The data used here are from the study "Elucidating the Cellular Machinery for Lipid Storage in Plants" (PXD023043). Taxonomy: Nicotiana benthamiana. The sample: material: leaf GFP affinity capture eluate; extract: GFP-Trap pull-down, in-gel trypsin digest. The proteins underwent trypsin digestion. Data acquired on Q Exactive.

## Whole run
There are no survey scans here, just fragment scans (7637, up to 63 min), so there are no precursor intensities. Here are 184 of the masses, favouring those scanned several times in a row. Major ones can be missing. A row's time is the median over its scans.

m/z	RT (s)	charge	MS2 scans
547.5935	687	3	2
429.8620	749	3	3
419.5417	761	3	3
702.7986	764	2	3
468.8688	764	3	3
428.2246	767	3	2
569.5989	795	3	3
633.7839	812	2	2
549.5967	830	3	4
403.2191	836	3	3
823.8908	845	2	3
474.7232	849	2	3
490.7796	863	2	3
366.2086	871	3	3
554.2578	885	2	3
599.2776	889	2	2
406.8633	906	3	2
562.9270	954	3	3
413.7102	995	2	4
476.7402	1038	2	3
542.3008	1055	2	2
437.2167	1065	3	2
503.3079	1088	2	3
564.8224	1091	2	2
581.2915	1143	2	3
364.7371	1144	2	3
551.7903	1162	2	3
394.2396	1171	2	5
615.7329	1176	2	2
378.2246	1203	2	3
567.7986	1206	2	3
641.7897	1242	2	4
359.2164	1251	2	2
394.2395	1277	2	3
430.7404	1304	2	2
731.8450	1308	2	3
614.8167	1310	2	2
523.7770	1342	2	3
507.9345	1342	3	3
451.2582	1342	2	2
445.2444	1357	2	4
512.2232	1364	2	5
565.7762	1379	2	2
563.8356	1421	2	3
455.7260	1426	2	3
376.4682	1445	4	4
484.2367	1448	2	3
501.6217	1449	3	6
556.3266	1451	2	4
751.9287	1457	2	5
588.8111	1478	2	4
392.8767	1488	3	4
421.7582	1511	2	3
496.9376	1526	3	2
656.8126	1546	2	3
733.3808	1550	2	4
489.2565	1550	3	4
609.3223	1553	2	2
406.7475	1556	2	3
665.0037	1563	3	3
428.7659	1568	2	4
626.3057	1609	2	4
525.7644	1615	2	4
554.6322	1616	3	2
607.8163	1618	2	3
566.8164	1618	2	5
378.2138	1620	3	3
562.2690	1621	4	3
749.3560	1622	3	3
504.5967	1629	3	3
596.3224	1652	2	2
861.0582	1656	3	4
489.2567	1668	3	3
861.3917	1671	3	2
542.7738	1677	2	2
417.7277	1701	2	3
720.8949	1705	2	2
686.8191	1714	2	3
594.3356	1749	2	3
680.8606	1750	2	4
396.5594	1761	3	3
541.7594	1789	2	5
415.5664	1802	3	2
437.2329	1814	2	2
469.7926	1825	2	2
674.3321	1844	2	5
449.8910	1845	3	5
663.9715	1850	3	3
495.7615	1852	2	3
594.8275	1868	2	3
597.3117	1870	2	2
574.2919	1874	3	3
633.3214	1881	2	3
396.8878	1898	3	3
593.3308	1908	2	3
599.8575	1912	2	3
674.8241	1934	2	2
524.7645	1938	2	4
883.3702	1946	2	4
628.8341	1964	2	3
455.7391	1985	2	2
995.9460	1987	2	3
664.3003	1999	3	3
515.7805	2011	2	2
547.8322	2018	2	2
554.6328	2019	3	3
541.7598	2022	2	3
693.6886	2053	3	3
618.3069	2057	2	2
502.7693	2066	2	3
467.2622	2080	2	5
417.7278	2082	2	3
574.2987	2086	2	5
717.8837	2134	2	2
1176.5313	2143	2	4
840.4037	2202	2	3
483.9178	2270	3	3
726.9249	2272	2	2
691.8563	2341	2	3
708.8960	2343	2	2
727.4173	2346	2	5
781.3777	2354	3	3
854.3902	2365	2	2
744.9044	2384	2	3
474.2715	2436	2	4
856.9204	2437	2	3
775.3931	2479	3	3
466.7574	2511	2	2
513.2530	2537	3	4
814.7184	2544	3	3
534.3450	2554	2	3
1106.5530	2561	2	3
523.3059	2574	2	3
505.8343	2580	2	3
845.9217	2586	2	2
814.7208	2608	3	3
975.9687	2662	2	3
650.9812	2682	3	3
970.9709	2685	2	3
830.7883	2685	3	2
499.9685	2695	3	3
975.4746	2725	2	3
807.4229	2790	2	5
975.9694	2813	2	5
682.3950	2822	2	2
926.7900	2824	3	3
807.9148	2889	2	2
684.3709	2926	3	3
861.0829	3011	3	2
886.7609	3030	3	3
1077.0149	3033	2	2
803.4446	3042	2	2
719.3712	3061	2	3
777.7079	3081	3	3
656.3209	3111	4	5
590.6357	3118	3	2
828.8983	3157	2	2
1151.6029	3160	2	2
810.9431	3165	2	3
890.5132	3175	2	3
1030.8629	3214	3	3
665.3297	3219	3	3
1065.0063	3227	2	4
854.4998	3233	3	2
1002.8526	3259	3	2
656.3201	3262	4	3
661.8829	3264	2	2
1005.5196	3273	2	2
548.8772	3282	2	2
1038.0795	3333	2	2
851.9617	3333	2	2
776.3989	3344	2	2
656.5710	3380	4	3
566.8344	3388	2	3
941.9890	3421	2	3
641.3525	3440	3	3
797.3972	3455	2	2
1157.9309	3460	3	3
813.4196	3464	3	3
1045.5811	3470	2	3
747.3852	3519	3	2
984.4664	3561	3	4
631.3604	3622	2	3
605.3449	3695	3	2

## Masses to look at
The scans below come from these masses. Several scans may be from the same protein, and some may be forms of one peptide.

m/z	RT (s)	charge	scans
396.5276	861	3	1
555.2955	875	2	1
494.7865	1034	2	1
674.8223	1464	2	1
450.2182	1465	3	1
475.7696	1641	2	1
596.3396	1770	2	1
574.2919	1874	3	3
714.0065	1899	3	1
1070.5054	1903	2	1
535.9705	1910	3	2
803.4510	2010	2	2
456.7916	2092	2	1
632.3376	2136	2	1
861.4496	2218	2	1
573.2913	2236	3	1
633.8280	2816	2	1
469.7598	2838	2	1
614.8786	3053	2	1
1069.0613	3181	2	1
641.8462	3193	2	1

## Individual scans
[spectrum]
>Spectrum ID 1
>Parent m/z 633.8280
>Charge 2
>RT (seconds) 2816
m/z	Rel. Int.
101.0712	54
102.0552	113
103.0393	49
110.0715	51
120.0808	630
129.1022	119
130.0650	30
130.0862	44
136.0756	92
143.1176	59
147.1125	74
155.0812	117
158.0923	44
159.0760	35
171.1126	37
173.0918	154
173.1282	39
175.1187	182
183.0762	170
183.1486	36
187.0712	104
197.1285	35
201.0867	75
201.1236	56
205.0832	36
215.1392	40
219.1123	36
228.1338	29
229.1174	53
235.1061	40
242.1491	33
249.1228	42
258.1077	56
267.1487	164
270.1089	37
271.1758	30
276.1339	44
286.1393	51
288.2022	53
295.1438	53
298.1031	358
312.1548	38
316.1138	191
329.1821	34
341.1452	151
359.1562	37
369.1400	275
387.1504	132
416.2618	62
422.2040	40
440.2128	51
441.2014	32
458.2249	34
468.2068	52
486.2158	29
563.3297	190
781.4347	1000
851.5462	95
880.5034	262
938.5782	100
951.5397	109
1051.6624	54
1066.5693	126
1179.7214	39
Sequences that fit:
#1 EADAVFAFQLR [99%]
Matched peaks: 101.0712 is imm. Q | 102.0552 is a1 | 120.0808 is imm. F | 143.1176 is internal-AV-28 | 158.0923 is y1-17 | 159.0760 is internal-AD-28 | 171.1126 is internal-AV | 173.0918 is a2 | 175.1187 is y1 | 183.0762 is b2-18 | 187.0712 is internal-AD | 201.0867 is b2 | 219.1123 is internal-FA | 242.1491 is internal-QL | 258.1077 is internal-ADA | 271.1758 is y2-17 | 276.1339 is internal-FQ | 286.1393 is internal-DAV | 288.2022 is y2 | 298.1031 is b3-18 | 316.1138 is b3 | 359.1562 is a4 | 369.1400 is b4-18 | 387.1504 is b4 | 416.2618 is y3 | 458.2249 is a5 | 468.2068 is b5-18 | 486.2158 is b5 | 563.3297 is y4 | 781.4347 is y6 | 880.5034 is y7 | 951.5397 is y8 | 1066.5693 is y9

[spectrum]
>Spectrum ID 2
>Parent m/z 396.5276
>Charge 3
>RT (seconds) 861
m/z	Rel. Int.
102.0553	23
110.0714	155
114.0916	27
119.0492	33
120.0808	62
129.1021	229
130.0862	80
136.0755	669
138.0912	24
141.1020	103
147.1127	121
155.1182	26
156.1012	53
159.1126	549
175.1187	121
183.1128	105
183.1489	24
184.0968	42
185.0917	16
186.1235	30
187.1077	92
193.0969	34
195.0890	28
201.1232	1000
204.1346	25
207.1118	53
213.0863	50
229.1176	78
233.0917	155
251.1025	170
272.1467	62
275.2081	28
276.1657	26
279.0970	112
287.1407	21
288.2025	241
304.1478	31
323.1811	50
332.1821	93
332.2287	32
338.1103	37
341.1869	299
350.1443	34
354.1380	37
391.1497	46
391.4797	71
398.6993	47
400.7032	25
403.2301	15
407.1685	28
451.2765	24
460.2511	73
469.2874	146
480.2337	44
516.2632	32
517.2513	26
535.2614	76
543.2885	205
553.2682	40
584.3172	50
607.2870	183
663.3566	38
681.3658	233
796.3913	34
Sequences that fit:
#1 DLYDPDHGKK [99%]
Matched peaks: 110.0714 is imm. H | 129.1021 is y1-18 | 130.0862 is y1-17 | 136.0755 is imm. Y | 147.1127 is y1 | 185.0917 is internal-DP-28 | 186.1235 is internal-GK | 195.0890 is internal-HG | 201.1232 is a2 | 213.0863 is internal-DP | 229.1176 is b2 | 251.1025 is internal-YD-28 | 275.2081 is y2 | 279.0970 is internal-YD | 323.1811 is internal-HGK | 332.1821 is y6-18^2 | 332.2287 is y3 | 341.1869 is y6^2 | 350.1443 is internal-PDH | 398.6993 is y7^2 | 407.1685 is internal-PDHG | 451.2765 is y4-18 | 469.2874 is y4 | 480.2337 is y8^2 | 535.2614 is internal-PDHGK | 584.3172 is y5 | 663.3566 is y6-18 | 681.3658 is y6 | 796.3913 is y7

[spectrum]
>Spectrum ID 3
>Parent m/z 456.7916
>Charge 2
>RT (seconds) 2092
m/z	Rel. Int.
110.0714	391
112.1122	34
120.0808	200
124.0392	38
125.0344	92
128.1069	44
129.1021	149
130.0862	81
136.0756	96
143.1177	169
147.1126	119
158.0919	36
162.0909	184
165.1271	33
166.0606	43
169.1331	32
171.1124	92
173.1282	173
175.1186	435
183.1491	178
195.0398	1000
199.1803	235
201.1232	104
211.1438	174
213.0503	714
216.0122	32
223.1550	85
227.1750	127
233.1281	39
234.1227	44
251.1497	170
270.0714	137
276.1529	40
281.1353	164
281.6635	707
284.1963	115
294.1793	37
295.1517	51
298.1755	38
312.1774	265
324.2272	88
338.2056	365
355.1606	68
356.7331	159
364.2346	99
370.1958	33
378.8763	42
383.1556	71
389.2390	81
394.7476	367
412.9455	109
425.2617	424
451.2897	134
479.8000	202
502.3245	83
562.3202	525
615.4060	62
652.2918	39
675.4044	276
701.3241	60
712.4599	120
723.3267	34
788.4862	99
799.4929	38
Sequences that fit:
#1 ISPLILEK [90%]
Matched peaks: 129.1021 is y1-18 | 130.0862 is y1-17 | 147.1126 is y1 | 173.1282 is a2 | 201.1232 is b2 | 276.1529 is y2 | 298.1755 is b3 | 356.7331 is y6^2 | 389.2390 is y3 | 502.3245 is y4 | 615.4060 is y5 | 712.4599 is y6 | 799.4929 is y7

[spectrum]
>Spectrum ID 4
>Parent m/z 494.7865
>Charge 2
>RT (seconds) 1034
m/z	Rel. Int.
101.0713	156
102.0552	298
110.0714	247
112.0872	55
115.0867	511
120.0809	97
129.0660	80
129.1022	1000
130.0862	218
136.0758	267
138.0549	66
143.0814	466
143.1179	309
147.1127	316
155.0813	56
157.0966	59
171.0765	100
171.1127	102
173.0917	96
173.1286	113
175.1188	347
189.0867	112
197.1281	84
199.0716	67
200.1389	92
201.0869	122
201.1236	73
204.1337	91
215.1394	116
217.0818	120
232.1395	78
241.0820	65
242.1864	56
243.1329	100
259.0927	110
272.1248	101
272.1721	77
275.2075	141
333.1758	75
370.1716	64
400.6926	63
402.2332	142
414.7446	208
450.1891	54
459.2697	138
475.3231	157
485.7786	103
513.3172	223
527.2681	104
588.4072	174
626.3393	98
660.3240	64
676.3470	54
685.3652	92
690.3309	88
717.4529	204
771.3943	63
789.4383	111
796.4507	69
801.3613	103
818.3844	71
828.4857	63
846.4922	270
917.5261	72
Sequences that fit:
#1 AAEELSLKK [99%]
Matched peaks: 102.0552 is imm. E | 115.0867 is a2 | 129.1022 is y1-18 | 130.0862 is y1-17 | 143.0814 is b2 | 147.1127 is y1 | 272.1248 is b3 | 275.2075 is y2 | 414.7446 is y7-18^2 | 459.2697 is y8^2 | 475.3231 is y4 | 485.7786 is parent-18^2 | 588.4072 is y5 | 717.4529 is y6 | 828.4857 is y7-18 | 846.4922 is y7 | 917.5261 is y8

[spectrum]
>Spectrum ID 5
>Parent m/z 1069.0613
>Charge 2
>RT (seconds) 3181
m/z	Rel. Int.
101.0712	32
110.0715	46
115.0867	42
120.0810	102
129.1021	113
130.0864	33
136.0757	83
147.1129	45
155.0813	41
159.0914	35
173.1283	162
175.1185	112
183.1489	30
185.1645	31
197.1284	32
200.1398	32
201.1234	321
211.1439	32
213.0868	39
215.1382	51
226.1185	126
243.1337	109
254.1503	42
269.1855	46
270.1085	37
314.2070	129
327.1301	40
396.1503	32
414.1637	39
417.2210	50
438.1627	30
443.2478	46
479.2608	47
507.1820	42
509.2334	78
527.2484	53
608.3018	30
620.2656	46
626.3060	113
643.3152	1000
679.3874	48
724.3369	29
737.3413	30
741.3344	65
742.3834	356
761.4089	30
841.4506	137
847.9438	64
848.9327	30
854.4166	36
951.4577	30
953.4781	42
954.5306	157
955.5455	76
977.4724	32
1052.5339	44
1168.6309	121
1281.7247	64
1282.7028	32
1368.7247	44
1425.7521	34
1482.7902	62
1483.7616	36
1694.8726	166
Sequences that fit:
#1 SLIEPDGGSLVDLVVPENQR [99%]
Matched peaks: 101.0712 is imm. Q | 173.1283 is a2 | 175.1185 is y1 | 197.1284 is internal-VP | 201.1234 is b2 | 213.0868 is internal-PD | 215.1382 is internal-IE-28 | 243.1337 is internal-IE | 270.1085 is internal-PDG | 314.2070 is b3 | 327.1301 is internal-PDGG | 414.1637 is internal-PDGGS | 417.2210 is y3 | 443.2478 is b4 | 527.2484 is internal-PDGGSL | 643.3152 is y5 | 742.3834 is y6 | 841.4506 is y7 | 847.9438 is y16^2 | 954.5306 is y8 | 1052.5339 is y9-17 | 1168.6309 is y10 | 1281.7247 is y11 | 1425.7521 is y13 | 1482.7902 is y14 | 1694.8726 is y16

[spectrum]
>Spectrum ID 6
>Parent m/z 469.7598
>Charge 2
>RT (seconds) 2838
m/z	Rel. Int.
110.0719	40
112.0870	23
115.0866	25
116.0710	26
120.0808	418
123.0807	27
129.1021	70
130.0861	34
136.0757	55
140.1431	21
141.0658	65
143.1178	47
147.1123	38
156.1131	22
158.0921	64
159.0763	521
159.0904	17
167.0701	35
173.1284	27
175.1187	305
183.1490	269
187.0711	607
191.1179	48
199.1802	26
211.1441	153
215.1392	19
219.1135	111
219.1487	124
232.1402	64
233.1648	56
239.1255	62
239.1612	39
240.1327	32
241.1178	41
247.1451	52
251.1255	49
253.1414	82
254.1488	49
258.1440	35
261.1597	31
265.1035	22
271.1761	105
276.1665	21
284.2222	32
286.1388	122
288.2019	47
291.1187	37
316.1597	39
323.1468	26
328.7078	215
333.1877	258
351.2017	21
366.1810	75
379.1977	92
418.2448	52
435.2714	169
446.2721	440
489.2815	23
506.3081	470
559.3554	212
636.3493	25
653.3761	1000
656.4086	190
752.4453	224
Sequences that fit:
#1 DAVFAFIR [99%]
Matched peaks: 112.0870 is imm. R-17 | 120.0808 is imm. F | 158.0921 is y1-17 | 159.0763 is a2 | 175.1187 is y1 | 187.0711 is b2 | 191.1179 is internal-FA-28 | 219.1135 is internal-FA | 219.1487 is internal-VF-28 | 233.1648 is internal-FI-28 | 247.1451 is internal-VF | 258.1440 is a3 | 261.1597 is internal-FI | 271.1761 is y2-17 | 286.1388 is b3 | 288.2019 is y2 | 366.1810 is internal-FAF | 418.2448 is y3-17 | 435.2714 is y3 | 489.2815 is y4-17 | 506.3081 is y4 | 636.3493 is y5-17 | 653.3761 is y5 | 752.4453 is y6

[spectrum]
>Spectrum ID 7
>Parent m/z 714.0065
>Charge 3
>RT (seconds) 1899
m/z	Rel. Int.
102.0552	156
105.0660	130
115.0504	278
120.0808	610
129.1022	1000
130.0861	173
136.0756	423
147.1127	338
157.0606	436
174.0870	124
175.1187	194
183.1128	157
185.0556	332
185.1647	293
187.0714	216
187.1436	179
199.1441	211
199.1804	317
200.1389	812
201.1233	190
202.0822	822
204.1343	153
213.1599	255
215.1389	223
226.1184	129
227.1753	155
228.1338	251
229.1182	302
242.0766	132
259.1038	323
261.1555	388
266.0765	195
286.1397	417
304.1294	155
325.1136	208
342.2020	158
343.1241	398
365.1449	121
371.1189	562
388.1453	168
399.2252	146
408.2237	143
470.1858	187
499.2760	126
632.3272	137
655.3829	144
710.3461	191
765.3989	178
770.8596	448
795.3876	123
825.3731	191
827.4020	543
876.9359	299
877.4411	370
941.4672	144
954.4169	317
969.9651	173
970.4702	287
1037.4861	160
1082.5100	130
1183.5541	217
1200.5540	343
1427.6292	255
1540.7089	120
Sequences that fit:
#1 SNGEVIIDETKEDSTNFNK [99%]
Matched peaks: 102.0552 is imm. E | 120.0808 is imm. F | 129.1022 is y1-18 | 130.0861 is y1-17 | 147.1127 is y1 | 174.0870 is a2 | 185.0556 is b2-17 | 185.1647 is internal-VI-28 | 187.0714 is internal-GE | 199.1804 is internal-II-28 | 201.1233 is internal-EV-28 | 202.0822 is b2 | 213.1599 is internal-VI | 227.1753 is internal-II | 229.1182 is internal-EV | 242.0766 is b3-17 | 259.1038 is b3 | 261.1555 is y2 | 286.1397 is internal-GEV | 342.2020 is internal-EVI | 371.1189 is b4-17 | 388.1453 is b4 | 399.2252 is internal-GEVI | 408.2237 is y3 | 470.1858 is b5-17 | 710.3461 is y6 | 770.8596 is y13^2 | 825.3731 is y7 | 827.4020 is y14^2 | 876.9359 is y15^2 | 877.4411 is y15^2 iso1 | 954.4169 is y8 | 969.9651 is y17^2 | 970.4702 is y17^2 iso1 | 1082.5100 is y9 | 1183.5541 is y10 | 1427.6292 is y12 | 1540.7089 is y13

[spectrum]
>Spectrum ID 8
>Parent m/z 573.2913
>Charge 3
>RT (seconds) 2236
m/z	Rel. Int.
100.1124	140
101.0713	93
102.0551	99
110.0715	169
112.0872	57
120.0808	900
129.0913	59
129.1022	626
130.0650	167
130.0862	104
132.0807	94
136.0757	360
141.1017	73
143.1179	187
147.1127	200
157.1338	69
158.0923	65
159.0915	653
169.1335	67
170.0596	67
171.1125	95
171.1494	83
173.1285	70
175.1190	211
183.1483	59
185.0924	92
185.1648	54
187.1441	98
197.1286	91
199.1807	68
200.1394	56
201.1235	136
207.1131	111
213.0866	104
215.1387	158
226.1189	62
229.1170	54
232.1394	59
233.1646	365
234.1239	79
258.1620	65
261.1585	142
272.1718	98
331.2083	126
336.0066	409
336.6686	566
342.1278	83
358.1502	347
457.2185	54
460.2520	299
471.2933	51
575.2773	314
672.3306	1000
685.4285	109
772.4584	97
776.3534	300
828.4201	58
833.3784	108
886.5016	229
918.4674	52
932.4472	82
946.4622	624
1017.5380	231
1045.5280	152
Sequences that fit: unknown

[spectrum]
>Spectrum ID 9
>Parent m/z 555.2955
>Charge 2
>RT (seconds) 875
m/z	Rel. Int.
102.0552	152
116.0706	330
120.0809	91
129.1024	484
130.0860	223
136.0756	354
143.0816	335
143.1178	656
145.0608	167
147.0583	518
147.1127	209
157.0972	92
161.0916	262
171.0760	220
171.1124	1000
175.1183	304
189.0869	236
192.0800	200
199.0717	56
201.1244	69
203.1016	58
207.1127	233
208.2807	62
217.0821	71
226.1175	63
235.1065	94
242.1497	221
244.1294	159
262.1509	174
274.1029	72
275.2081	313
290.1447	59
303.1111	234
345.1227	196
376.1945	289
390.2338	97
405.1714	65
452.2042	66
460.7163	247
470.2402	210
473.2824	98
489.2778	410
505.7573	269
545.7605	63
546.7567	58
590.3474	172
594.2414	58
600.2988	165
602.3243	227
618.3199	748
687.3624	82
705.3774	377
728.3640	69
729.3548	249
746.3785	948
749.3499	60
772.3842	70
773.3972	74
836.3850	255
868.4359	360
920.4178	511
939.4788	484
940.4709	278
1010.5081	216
Sequences that fit:
#1 VAAYDTVDKK [99%]
Matched peaks: 129.1024 is y1-18 | 130.0860 is y1-17 | 136.0756 is imm. Y | 143.1178 is a2 | 147.1127 is y1 | 171.1124 is b2 | 242.1497 is b3 | 275.2081 is y2 | 390.2338 is y3 | 470.2402 is y8^2 | 505.7573 is y9^2 | 590.3474 is y5 | 687.3624 is y6-18 | 705.3774 is y6 | 868.4359 is y7 | 939.4788 is y8 | 1010.5081 is y9

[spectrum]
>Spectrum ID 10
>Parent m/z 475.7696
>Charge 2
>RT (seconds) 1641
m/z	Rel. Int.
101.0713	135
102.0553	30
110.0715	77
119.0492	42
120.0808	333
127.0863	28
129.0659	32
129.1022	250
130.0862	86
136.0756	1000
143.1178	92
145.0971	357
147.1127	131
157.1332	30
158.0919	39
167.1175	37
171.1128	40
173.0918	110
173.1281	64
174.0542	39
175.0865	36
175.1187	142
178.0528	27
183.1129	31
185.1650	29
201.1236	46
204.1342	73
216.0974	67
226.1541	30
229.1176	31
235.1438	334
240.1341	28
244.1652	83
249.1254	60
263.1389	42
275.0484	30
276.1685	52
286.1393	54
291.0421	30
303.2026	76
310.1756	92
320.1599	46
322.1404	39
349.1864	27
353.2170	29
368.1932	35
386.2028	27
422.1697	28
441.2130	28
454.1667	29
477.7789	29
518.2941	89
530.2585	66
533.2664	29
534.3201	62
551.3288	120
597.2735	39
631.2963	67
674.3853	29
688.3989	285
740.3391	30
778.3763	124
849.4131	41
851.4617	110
Sequences that fit:
#1 VYGLSQVGK [99%]
Matched peaks: 101.0713 is imm. Q | 129.1022 is y1-18 | 130.0862 is y1-17 | 136.0756 is imm. Y | 143.1178 is internal-GL-28 | 147.1127 is y1 | 171.1128 is internal-GL | 173.1281 is internal-LS-28 | 183.1129 is internal-LS-18 | 201.1236 is internal-LS | 204.1342 is y2 | 216.0974 is internal-SQ | 235.1438 is a2 | 263.1389 is b2 | 303.2026 is y3 | 320.1599 is b3 | 386.2028 is internal-GLSQ | 518.2941 is y5 | 688.3989 is y7 | 851.4617 is y8

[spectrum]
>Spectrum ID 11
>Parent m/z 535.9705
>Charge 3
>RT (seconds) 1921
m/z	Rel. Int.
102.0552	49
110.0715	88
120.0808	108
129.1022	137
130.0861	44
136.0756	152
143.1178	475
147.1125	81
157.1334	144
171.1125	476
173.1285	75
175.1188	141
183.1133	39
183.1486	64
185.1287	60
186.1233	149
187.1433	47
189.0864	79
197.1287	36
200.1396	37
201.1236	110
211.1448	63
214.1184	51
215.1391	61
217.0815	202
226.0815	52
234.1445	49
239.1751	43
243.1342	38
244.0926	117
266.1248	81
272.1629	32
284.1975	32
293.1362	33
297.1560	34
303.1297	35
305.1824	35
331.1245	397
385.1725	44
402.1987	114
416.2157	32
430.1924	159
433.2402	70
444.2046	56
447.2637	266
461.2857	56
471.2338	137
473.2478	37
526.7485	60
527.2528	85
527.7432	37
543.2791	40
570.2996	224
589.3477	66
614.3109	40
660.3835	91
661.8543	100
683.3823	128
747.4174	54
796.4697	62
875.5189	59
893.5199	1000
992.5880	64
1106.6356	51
Sequences that fit:
#1 VAISENVPLIHQASK [75%]
#2 VAISENVPLLHQASK [25%]
These differ only by I and L, which have the same mass.
Matched peaks under the best match: 102.0552 is imm. E | 110.0715 is imm. H | 129.1022 is y1-18 | 130.0861 is y1-17 | 143.1178 is a2 | 147.1125 is y1 | 157.1334 is internal-AI-28 | 171.1125 is b2 | 173.1285 is internal-IS-28 | 183.1133 is internal-IS-18 | 183.1486 is internal-PL-28 | 185.1287 is internal-AI | 186.1233 is internal-NV-28 | 189.0864 is internal-SE-28 | 197.1287 is internal-VP | 201.1236 is internal-IS | 211.1448 is internal-PL | 214.1184 is internal-NV | 217.0815 is internal-SE | 226.0815 is internal-EN-18 | 234.1445 is y2 | 244.0926 is internal-EN | 266.1248 is internal-HQ | 284.1975 is b3 | 305.1824 is y3 | 331.1245 is internal-SEN | 416.2157 is y4-17 | 430.1924 is internal-SENV | 433.2402 is y4 | 447.2637 is y8^2 | 461.2857 is internal-PLIH | 570.2996 is y5 | 589.3477 is internal-PLIHQ | 614.3109 is b6 | 660.3835 is internal-PLIHQA | 661.8543 is y12^2 | 683.3823 is y6 | 796.4697 is y7 | 893.5199 is y8 | 992.5880 is y9 | 1106.6356 is y10

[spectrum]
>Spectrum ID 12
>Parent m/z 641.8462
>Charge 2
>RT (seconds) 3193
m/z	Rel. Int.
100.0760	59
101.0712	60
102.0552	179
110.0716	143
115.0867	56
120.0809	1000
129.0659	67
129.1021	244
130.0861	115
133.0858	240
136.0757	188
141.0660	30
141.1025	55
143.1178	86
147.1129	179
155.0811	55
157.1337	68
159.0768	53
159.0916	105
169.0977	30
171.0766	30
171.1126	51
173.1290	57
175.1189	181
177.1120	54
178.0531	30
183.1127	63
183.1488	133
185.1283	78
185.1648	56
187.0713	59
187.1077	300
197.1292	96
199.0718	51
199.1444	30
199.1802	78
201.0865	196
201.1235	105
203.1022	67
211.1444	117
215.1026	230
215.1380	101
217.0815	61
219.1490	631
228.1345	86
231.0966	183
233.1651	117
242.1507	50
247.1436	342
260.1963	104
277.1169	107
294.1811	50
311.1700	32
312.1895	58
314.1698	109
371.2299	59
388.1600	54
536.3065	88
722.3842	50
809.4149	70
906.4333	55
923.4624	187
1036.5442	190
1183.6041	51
Sequences that fit:
#1 VFINSWFELK [99%]
Matched peaks: 102.0552 is imm. E | 120.0809 is imm. F | 129.1021 is y1-18 | 130.0861 is y1-17 | 147.1129 is y1 | 159.0916 is imm. W | 219.1490 is a2 | 228.1345 is internal-IN | 247.1436 is b2 | 260.1963 is y2 | 277.1169 is internal-FE | 371.2299 is y3-18 | 388.1600 is internal-NSW | 536.3065 is y4 | 722.3842 is y5 | 809.4149 is y6 | 906.4333 is y7-17 | 923.4624 is y7 | 1036.5442 is y8 | 1183.6041 is y9

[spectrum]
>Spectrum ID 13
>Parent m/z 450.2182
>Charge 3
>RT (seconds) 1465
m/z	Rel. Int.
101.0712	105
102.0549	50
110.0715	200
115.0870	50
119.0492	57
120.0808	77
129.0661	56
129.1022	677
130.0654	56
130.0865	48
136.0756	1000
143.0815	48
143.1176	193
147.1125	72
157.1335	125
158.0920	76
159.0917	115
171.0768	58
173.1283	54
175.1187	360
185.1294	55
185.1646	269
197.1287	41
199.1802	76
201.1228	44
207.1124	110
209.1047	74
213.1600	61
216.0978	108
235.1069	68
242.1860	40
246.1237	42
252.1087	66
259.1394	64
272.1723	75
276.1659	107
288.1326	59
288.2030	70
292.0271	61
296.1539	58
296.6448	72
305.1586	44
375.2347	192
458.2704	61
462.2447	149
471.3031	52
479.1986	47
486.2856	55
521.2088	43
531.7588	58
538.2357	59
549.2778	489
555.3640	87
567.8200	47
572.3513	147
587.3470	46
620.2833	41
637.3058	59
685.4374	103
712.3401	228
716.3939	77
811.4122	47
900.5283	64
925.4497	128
Sequences that fit:
#1 NTAHNVYSWTR [99%]
Matched peaks: 110.0715 is imm. H | 136.0756 is imm. Y | 158.0920 is y1-17 | 159.0917 is imm. W | 175.1187 is y1 | 209.1047 is internal-AH | 216.0978 is b2 | 252.1087 is internal-HN | 259.1394 is a3 | 276.1659 is y2 | 288.1326 is internal-WT | 462.2447 is y3 | 521.2088 is b5-17 | 531.7588 is y8^2 | 538.2357 is b5 | 549.2778 is y4 | 620.2833 is b6-17 | 637.3058 is b6 | 712.3401 is y5 | 811.4122 is y6 | 925.4497 is y7
Probable second peptide in the scan: VIYASQLTAKPR, 3+, precursor 449.60. Ions: 213.1600 is b2 | 272.1723 is y2 | 471.3031 is y4 | 572.3513 is y5 | 685.4374 is y6 | 900.5283 is y8

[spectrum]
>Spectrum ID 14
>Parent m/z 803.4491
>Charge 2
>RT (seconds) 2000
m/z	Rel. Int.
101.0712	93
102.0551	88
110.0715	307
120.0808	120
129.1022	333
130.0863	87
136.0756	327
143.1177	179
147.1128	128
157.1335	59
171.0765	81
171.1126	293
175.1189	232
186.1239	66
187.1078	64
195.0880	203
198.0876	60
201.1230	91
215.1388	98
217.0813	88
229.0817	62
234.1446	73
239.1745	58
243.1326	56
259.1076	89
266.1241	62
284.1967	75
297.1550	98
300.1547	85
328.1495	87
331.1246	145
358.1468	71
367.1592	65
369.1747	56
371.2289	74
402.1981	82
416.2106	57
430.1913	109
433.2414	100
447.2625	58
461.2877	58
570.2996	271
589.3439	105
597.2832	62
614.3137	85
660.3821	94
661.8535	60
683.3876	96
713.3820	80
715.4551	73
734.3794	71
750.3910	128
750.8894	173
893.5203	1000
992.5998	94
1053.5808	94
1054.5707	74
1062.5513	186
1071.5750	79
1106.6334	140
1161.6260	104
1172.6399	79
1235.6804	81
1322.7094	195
Sequences that fit:
#1 VAISENVPLIHQASK [75%]
#2 VAISENVPLLHQASK [25%]
These differ only by I and L, which have the same mass.
Matched peaks under the best match: 101.0712 is imm. Q | 102.0551 is imm. E | 110.0715 is imm. H | 129.1022 is y1-18 | 130.0863 is y1-17 | 143.1177 is a2 | 147.1128 is y1 | 171.1126 is b2 | 201.1230 is internal-IS | 217.0813 is internal-SE | 234.1446 is y2 | 266.1241 is internal-HQ | 284.1967 is b3 | 331.1246 is internal-SEN | 371.2289 is b4 | 416.2106 is y4-17 | 430.1913 is internal-SENV | 433.2414 is y4 | 447.2625 is y8^2 | 461.2877 is internal-PLIH | 570.2996 is y5 | 589.3439 is internal-PLIHQ | 597.2832 is b6-17 | 614.3137 is b6 | 660.3821 is internal-PLIHQA | 661.8535 is y12^2 | 683.3876 is y6 | 713.3820 is b7 | 893.5203 is y8 | 1106.6334 is y10 | 1235.6804 is y11 | 1322.7094 is y12

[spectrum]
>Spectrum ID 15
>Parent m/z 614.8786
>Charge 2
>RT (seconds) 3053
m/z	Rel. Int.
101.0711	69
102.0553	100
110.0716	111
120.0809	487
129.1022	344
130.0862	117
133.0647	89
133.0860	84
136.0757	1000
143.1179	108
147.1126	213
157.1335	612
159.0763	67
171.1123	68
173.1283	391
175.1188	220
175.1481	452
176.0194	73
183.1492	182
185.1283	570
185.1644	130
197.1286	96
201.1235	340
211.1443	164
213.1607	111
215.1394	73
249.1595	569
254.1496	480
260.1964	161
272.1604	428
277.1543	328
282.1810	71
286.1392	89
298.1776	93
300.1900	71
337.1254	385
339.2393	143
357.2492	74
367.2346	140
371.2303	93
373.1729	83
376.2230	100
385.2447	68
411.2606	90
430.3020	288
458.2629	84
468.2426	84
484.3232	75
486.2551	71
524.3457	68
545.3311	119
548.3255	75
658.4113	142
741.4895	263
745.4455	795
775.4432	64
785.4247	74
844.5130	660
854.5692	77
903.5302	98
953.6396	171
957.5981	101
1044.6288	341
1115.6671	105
Sequences that fit:
#1 LASLVSLDGILK [99%]
Matched peaks: 129.1022 is y1-18 | 130.0862 is y1-17 | 147.1126 is y1 | 157.1335 is a2 | 185.1283 is b2 | 254.1496 is b3-18 | 260.1964 is y2 | 272.1604 is b3 | 282.1810 is internal-SLV-18 | 286.1392 is internal-LDG | 300.1900 is internal-SLV | 357.2492 is a4 | 367.2346 is b4-18 | 371.2303 is internal-ASLV | 373.1729 is internal-SLDG | 385.2447 is b4 | 430.3020 is y4 | 545.3311 is y5 | 658.4113 is y6 | 745.4455 is y7 | 844.5130 is y8 | 957.5981 is y9 | 1044.6288 is y10 | 1115.6671 is y11

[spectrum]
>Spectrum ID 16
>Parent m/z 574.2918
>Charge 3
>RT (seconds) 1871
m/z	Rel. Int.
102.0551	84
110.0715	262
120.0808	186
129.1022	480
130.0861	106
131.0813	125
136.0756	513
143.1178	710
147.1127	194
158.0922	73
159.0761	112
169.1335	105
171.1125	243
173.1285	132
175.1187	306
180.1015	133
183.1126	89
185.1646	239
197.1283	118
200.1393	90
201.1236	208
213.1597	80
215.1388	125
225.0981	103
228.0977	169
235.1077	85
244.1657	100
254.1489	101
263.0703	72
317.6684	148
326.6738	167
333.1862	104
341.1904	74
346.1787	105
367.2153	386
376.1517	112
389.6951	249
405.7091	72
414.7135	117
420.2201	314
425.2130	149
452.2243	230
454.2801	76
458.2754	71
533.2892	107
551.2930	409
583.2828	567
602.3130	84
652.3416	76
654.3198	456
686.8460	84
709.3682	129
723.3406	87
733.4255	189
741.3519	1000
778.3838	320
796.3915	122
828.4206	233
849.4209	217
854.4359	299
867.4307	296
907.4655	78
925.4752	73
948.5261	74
Sequences that fit:
#1 HSLNVTGSALSAYSSAR [99%]
Matched peaks: 110.0715 is imm. H | 131.0813 is internal-TG-28 | 136.0756 is imm. Y | 158.0922 is y1-17 | 159.0761 is internal-TG | 173.1285 is internal-SL-28 | 175.1187 is y1 | 183.1126 is internal-SL-18 | 201.1236 is internal-SL | 225.0981 is b2 | 235.1077 is internal-AY | 317.6684 is b6-18^2 | 326.6738 is b6^2 | 333.1862 is y3 | 346.1787 is b7-18^2 | 389.6951 is b8-18^2 | 420.2201 is y4 | 425.2130 is b9-18^2 | 452.2243 is b4 | 551.2930 is b5 | 583.2828 is y5 | 652.3416 is b6 | 654.3198 is y6 | 709.3682 is b7 | 723.3406 is y7-18 | 741.3519 is y7 | 778.3838 is b8-18 | 796.3915 is b8 | 849.4209 is b9-18 | 854.4359 is y8 | 867.4307 is b9 | 907.4655 is y9-18 | 925.4752 is y9

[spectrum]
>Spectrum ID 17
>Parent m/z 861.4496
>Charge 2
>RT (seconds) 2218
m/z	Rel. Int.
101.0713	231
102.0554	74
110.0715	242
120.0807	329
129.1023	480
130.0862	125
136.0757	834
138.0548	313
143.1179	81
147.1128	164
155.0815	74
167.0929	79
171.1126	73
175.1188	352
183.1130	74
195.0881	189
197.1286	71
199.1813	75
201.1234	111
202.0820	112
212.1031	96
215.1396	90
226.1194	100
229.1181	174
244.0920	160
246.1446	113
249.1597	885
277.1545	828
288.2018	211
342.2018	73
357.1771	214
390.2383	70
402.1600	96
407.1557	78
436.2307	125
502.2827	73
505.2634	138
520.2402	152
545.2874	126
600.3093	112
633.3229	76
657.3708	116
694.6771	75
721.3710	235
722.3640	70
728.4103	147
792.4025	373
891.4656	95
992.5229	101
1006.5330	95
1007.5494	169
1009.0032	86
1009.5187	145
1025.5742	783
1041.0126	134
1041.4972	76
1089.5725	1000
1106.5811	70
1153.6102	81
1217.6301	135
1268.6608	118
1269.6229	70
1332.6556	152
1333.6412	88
Sequences that fit:
#1 YILDQPTVAGSM[+15.9949]VGVR [99%]
Matched peaks: 101.0713 is imm. Q | 136.0757 is imm. Y | 143.1179 is internal-VA-28 | 171.1126 is internal-VA | 175.1188 is y1 | 183.1130 is internal-TV-18 | 201.1234 is internal-TV | 226.1194 is internal-QP | 229.1181 is internal-LD | 244.0920 is internal-DQ | 249.1597 is a2 | 277.1545 is b2 | 342.2018 is internal-ILD | 357.1771 is internal-LDQ | 390.2383 is b3 | 505.2634 is b4 | 545.2874 is y11^2 | 600.3093 is y12-18^2 | 633.3229 is b5 | 657.3708 is y7-64 | 721.3710 is y7 | 792.4025 is y8 | 891.4656 is y9 | 992.5229 is y10 | 1025.5742 is y11-64 | 1089.5725 is y11 | 1217.6301 is y12 | 1268.6608 is y13-64 | 1332.6556 is y13

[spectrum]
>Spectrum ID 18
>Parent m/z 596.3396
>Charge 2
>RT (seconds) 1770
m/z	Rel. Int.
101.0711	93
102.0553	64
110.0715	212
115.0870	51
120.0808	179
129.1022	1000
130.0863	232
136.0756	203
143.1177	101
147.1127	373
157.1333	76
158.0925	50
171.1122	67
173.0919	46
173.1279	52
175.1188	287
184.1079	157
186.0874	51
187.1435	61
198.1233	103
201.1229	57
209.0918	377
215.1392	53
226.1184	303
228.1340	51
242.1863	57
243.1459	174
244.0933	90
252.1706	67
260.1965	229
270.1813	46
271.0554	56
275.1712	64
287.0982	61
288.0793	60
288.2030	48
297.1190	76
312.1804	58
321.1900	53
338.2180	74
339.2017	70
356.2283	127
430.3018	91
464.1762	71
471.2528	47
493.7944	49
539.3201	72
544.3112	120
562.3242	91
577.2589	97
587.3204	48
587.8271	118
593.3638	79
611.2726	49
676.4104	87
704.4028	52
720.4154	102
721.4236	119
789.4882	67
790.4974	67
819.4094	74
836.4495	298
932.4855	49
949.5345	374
Sequences that fit:
#1 NKLDQYGILK [99%]
Matched peaks: 101.0711 is imm. Q | 129.1022 is y1-18 | 130.0863 is y1-17 | 136.0756 is imm. Y | 147.1127 is y1 | 226.1184 is b2-17 | 242.1863 is y2-18 | 243.1459 is b2 | 260.1965 is y2 | 338.2180 is b3-18 | 339.2017 is b3-17 | 356.2283 is b3 | 430.3018 is y4 | 464.1762 is internal-DQYG | 471.2528 is b4 | 539.3201 is y9^2 | 587.8271 is parent-17^2 | 593.3638 is y5 | 704.4028 is y6-17 | 721.4236 is y6 | 836.4495 is y7 | 932.4855 is b8 | 949.5345 is y8

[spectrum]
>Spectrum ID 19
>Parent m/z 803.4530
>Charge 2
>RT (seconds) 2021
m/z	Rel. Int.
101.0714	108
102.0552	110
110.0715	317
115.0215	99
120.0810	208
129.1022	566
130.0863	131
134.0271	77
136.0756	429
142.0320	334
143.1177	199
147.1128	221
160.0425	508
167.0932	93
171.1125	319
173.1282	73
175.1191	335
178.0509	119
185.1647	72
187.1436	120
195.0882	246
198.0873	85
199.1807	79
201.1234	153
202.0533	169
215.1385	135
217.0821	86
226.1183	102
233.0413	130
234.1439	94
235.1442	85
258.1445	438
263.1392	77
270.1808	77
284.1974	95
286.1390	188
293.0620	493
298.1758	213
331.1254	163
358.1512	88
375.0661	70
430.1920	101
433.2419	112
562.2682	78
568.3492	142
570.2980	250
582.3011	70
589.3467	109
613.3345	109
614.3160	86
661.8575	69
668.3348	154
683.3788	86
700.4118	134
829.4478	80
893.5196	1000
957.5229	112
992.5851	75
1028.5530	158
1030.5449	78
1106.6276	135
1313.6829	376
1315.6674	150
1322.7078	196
Sequences that fit:
#1 VAISENVPLIHQASK [75%]
#2 VAISENVPLLHQASK [25%]
These differ only by I and L, which have the same mass.
Matched peaks under the best match: 101.0714 is imm. Q | 102.0552 is imm. E | 110.0715 is imm. H | 129.1022 is y1-18 | 130.0863 is y1-17 | 143.1177 is a2 | 147.1128 is y1 | 171.1125 is b2 | 234.1439 is y2 | 284.1974 is b3 | 331.1254 is internal-SEN | 430.1920 is internal-SENV | 433.2419 is y4 | 570.2980 is y5 | 589.3467 is internal-PLIHQ | 614.3160 is b6 | 661.8575 is y12^2 | 683.3788 is y6 | 893.5196 is y8 | 992.5851 is y9 | 1106.6276 is y10 | 1322.7078 is y12

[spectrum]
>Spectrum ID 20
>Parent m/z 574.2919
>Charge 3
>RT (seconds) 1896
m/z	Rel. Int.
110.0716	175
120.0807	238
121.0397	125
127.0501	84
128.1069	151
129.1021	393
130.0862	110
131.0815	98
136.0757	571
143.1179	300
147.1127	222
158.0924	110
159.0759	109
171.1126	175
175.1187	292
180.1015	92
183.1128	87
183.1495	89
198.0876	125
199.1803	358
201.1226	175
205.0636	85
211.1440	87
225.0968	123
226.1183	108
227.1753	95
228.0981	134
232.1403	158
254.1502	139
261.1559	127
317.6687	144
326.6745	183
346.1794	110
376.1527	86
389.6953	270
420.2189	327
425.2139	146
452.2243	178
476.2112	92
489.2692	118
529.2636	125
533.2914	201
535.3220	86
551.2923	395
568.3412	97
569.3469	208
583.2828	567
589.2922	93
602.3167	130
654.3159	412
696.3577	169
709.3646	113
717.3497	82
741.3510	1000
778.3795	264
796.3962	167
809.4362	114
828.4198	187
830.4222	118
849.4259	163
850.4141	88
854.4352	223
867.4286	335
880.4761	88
Same precursor as scan 16 and at about the same time. Shared peaks include that scan's b8, b9, y1, y4, y5, y6, y7 and y8.
Sequences that fit:
#1 HSLNVTGSALSAYSSAR [99%]
Matched peaks: 110.0716 is imm. H | 131.0815 is internal-TG-28 | 136.0757 is imm. Y | 158.0924 is y1-17 | 159.0759 is internal-TG | 175.1187 is y1 | 183.1128 is internal-SL-18 | 201.1226 is internal-SL | 225.0968 is b2 | 317.6687 is b6-18^2 | 326.6745 is b6^2 | 346.1794 is b7-18^2 | 389.6953 is b8-18^2 | 420.2189 is y4 | 425.2139 is b9-18^2 | 452.2243 is b4 | 551.2923 is b5 | 583.2828 is y5 | 654.3159 is y6 | 709.3646 is b7 | 741.3510 is y7 | 778.3795 is b8-18 | 796.3962 is b8 | 849.4259 is b9-18 | 854.4352 is y8 | 867.4286 is b9

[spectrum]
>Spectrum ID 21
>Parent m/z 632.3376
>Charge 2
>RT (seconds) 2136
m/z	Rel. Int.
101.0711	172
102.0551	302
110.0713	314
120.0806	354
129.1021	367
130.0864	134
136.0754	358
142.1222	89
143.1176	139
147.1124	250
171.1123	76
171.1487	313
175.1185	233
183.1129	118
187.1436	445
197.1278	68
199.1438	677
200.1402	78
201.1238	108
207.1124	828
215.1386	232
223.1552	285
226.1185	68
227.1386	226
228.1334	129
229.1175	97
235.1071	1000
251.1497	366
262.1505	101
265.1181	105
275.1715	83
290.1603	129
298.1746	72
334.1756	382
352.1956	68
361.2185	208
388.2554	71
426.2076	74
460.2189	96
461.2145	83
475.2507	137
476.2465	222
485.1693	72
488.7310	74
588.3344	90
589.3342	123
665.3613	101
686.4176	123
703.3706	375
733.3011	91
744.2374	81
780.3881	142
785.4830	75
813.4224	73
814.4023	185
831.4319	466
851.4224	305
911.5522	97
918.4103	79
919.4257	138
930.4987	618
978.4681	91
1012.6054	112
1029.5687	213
Sequences that fit:
#1 SFVVQNIDVSR [99%]
Matched peaks: 101.0711 is imm. Q | 120.0806 is imm. F | 171.1487 is internal-VV-28 | 175.1185 is y1 | 199.1438 is internal-VV | 200.1402 is internal-VQ-28 | 201.1238 is internal-ID-28 | 207.1124 is a2 | 228.1334 is internal-VQ | 229.1175 is internal-ID | 235.1071 is b2 | 262.1505 is y2 | 334.1756 is b3 | 361.2185 is y3 | 476.2465 is y4 | 589.3342 is y5 | 703.3706 is y6 | 813.4224 is y7-18 | 814.4023 is y7-17 | 831.4319 is y7 | 930.4987 is y8 | 1029.5687 is y9

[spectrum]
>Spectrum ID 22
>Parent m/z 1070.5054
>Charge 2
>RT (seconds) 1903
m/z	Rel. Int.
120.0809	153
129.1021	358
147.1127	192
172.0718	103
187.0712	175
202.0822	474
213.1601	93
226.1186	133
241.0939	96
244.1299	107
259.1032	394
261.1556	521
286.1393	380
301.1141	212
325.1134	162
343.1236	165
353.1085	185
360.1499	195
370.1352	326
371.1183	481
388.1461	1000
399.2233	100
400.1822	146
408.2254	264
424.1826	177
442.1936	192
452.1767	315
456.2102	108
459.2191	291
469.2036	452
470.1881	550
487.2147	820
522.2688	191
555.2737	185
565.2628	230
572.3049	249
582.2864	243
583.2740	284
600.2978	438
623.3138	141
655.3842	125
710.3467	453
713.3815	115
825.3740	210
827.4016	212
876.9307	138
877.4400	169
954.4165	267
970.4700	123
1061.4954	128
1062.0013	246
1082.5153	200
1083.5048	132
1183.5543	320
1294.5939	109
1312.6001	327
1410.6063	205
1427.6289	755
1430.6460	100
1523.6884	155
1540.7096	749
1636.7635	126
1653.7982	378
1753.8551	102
The same neutral mass as scan 7, at another charge and at about the same time. Recurring here: scan 7's y7, y8, y9, y10, y12, y13, y14^2 and y15^2.
Sequences that fit:
#1 SNGEVIIDETKEDSTNFNK [99%]
Matched peaks: 120.0809 is imm. F | 129.1021 is y1-18 | 147.1127 is y1 | 172.0718 is internal-NG | 187.0712 is internal-GE | 202.0822 is b2 | 213.1601 is internal-VI | 241.0939 is b3-18 | 244.1299 is y2-17 | 259.1032 is b3 | 261.1556 is y2 | 286.1393 is internal-GEV | 301.1141 is internal-NGE | 360.1499 is a4 | 370.1352 is b4-18 | 371.1183 is b4-17 | 388.1461 is b4 | 399.2233 is internal-GEVI | 400.1822 is internal-NGEV | 408.2254 is y3 | 459.2191 is a5 | 469.2036 is b5-18 | 470.1881 is b5-17 | 487.2147 is b5 | 522.2688 is y4 | 572.3049 is a6 | 582.2864 is b6-18 | 583.2740 is b6-17 | 600.2978 is b6 | 623.3138 is y5 | 710.3467 is y6 | 713.3815 is b7 | 825.3740 is y7 | 827.4016 is y14^2 | 876.9307 is y15^2 | 877.4400 is y15^2 iso1 | 954.4165 is y8 | 1061.4954 is parent-18^2 | 1062.0013 is parent-17^2 | 1082.5153 is y9 | 1183.5543 is y10 | 1294.5939 is y11-18 | 1312.6001 is y11 | 1410.6063 is y12-17 | 1427.6289 is y12 | 1523.6884 is y13-17 | 1540.7096 is y13 | 1636.7635 is y14-17 | 1653.7982 is y14

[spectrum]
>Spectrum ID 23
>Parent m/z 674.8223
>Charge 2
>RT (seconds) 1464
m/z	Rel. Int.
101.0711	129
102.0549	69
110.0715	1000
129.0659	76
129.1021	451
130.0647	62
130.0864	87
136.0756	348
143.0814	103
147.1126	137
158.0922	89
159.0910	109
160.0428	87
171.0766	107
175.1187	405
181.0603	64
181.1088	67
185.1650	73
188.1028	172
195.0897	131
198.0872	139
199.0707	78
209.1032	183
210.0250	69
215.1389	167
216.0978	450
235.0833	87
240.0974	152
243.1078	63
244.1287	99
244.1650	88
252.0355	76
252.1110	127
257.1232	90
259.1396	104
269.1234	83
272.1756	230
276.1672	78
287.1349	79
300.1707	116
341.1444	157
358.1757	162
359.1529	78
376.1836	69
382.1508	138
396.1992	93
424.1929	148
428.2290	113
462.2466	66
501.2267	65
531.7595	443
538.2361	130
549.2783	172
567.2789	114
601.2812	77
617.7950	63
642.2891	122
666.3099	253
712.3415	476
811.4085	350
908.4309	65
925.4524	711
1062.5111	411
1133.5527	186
Same neutral mass as scan 13, at another charge and at about the same time. Recurring here: scan 13's y1, y2, y3, y4, y5, y6, y7 and y8^2.
Sequences that fit:
#1 NTAHNVYSWTR [99%]
Matched peaks: 110.0715 is imm. H | 136.0756 is imm. Y | 158.0922 is y1-17 | 159.0910 is imm. W | 175.1187 is y1 | 181.1088 is internal-AH-28 | 188.1028 is a2 | 198.0872 is b2-18 | 199.0707 is b2-17 | 209.1032 is internal-AH | 216.0978 is b2 | 252.1110 is internal-HN | 259.1396 is a3 | 269.1234 is b3-18 | 276.1672 is y2 | 287.1349 is b3 | 396.1992 is a4 | 424.1929 is b4 | 462.2466 is y3 | 531.7595 is y8^2 | 538.2361 is b5 | 549.2783 is y4 | 567.2789 is y9^2 | 666.3099 is parent-17^2 | 712.3415 is y5 | 811.4085 is y6 | 908.4309 is y7-17 | 925.4524 is y7 | 1062.5111 is y8 | 1133.5527 is y9

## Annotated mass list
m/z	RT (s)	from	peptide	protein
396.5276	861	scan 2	DLYDPDHGKK	sulfate adenylyltransferase (A0A1U7VIE0)
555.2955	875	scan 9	VAAYDTVDKK	sulfate adenylyltransferase (A0A1U7VIE0)
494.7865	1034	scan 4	AAEELSLKK	V-type proton ATPase subunit D (A0A1S4CNL5)
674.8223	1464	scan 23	NTAHNVYSWTR	Uncharacterized protein LOC104222989 (A0A1U7W609)
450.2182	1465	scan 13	NTAHNVYSWTR	Uncharacterized protein LOC104222989 (A0A1U7W609)
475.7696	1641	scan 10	VYGLSQVGK	Caffeic acid 3-O-methyltransferase-like (A0A1U7WZP5)
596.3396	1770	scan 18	NKLDQYGILK	RPL23A
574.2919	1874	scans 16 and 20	HSLNVTGSALSAYSSAR	Uncharacterized protein LOC104222989 (A0A1U7W609)
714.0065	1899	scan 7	SNGEVIIDETKEDSTNFNK	Uncharacterized protein LOC104222989 (A0A1U7W609)
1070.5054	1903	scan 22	SNGEVIIDETKEDSTNFNK	Uncharacterized protein LOC104222989 (A0A1U7W609)
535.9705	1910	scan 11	VAISENVPLIHQASK (I or L uncertain)	Uncharacterized protein LOC104222989 (A0A1U7W609)
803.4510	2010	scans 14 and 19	VAISENVPLIHQASK (I or L uncertain)	Uncharacterized protein LOC104222989 (A0A1U7W609)
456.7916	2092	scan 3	ISPLILEK	Kinesin-like protein KCA2 (A0A1U7WVG1)
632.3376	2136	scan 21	SFVVQNIDVSR	Norsolorinic acid reductase B (A0A1U7Y7R8)
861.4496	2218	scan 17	YILDQPTVAGSM[+15.9949]VGVR	Norsolorinic acid reductase B (A0A1U7Y7R8)
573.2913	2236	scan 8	not assigned	-
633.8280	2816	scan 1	EADAVFAFQLR	sulfate adenylyltransferase (A0A1U7VIE0)
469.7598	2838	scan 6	DAVFAFIR	Kinesin-like protein KCA2 (A0A1U7WVG1)
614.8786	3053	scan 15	LASLVSLDGILK	Kinesin-like protein KCA2 (A0A1U7WVG1)
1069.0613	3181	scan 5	SLIEPDGGSLVDLVVPENQR	sulfate adenylyltransferase (A0A1U7VIE0)
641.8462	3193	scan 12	VFINSWFELK	Caffeic acid 3-O-methyltransferase-like (A0A1U7WZP5)

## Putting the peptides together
- Scans 1, 2, 5 and 9: 4 peptides of sulfate adenylyltransferase (LOC104213769, A0A1U7VIE0, Nicotiana sylvestris). These scans cover residues 73-92, 263-273, 387-396 and 414-423 of its 488 residues.
- Scans 3, 6 and 15: 3 peptides of Kinesin-like protein KCA2 (LOC104232399, A0A1U7WVG1, Nicotiana sylvestris). These scans cover residues 129-136, 785-792 and 1081-1092 of its 1299 residues.
- Scans 7, 11, 13, 14, 16, 19, 20, 22 and 23: 4 peptides of Uncharacterized protein LOC104222989 (LOC104222989, A0A1U7W609, Nicotiana sylvestris). These scans cover residues 12-30, 73-98 and 211-227 of its 235 residues.
- Scans 10 and 12: 2 peptides of Caffeic acid 3-O-methyltransferase-like (LOC104232532, A0A1U7WZP5, Nicotiana sylvestris). These scans cover residues 104-112 and 134-143 of its 362 residues.
- Scans 17 and 21: 2 peptides of Norsolorinic acid reductase B (LOC104245269, A0A1U7Y7R8, Nicotiana sylvestris). These scans cover residues 57-67 and 233-248 of its 298 residues.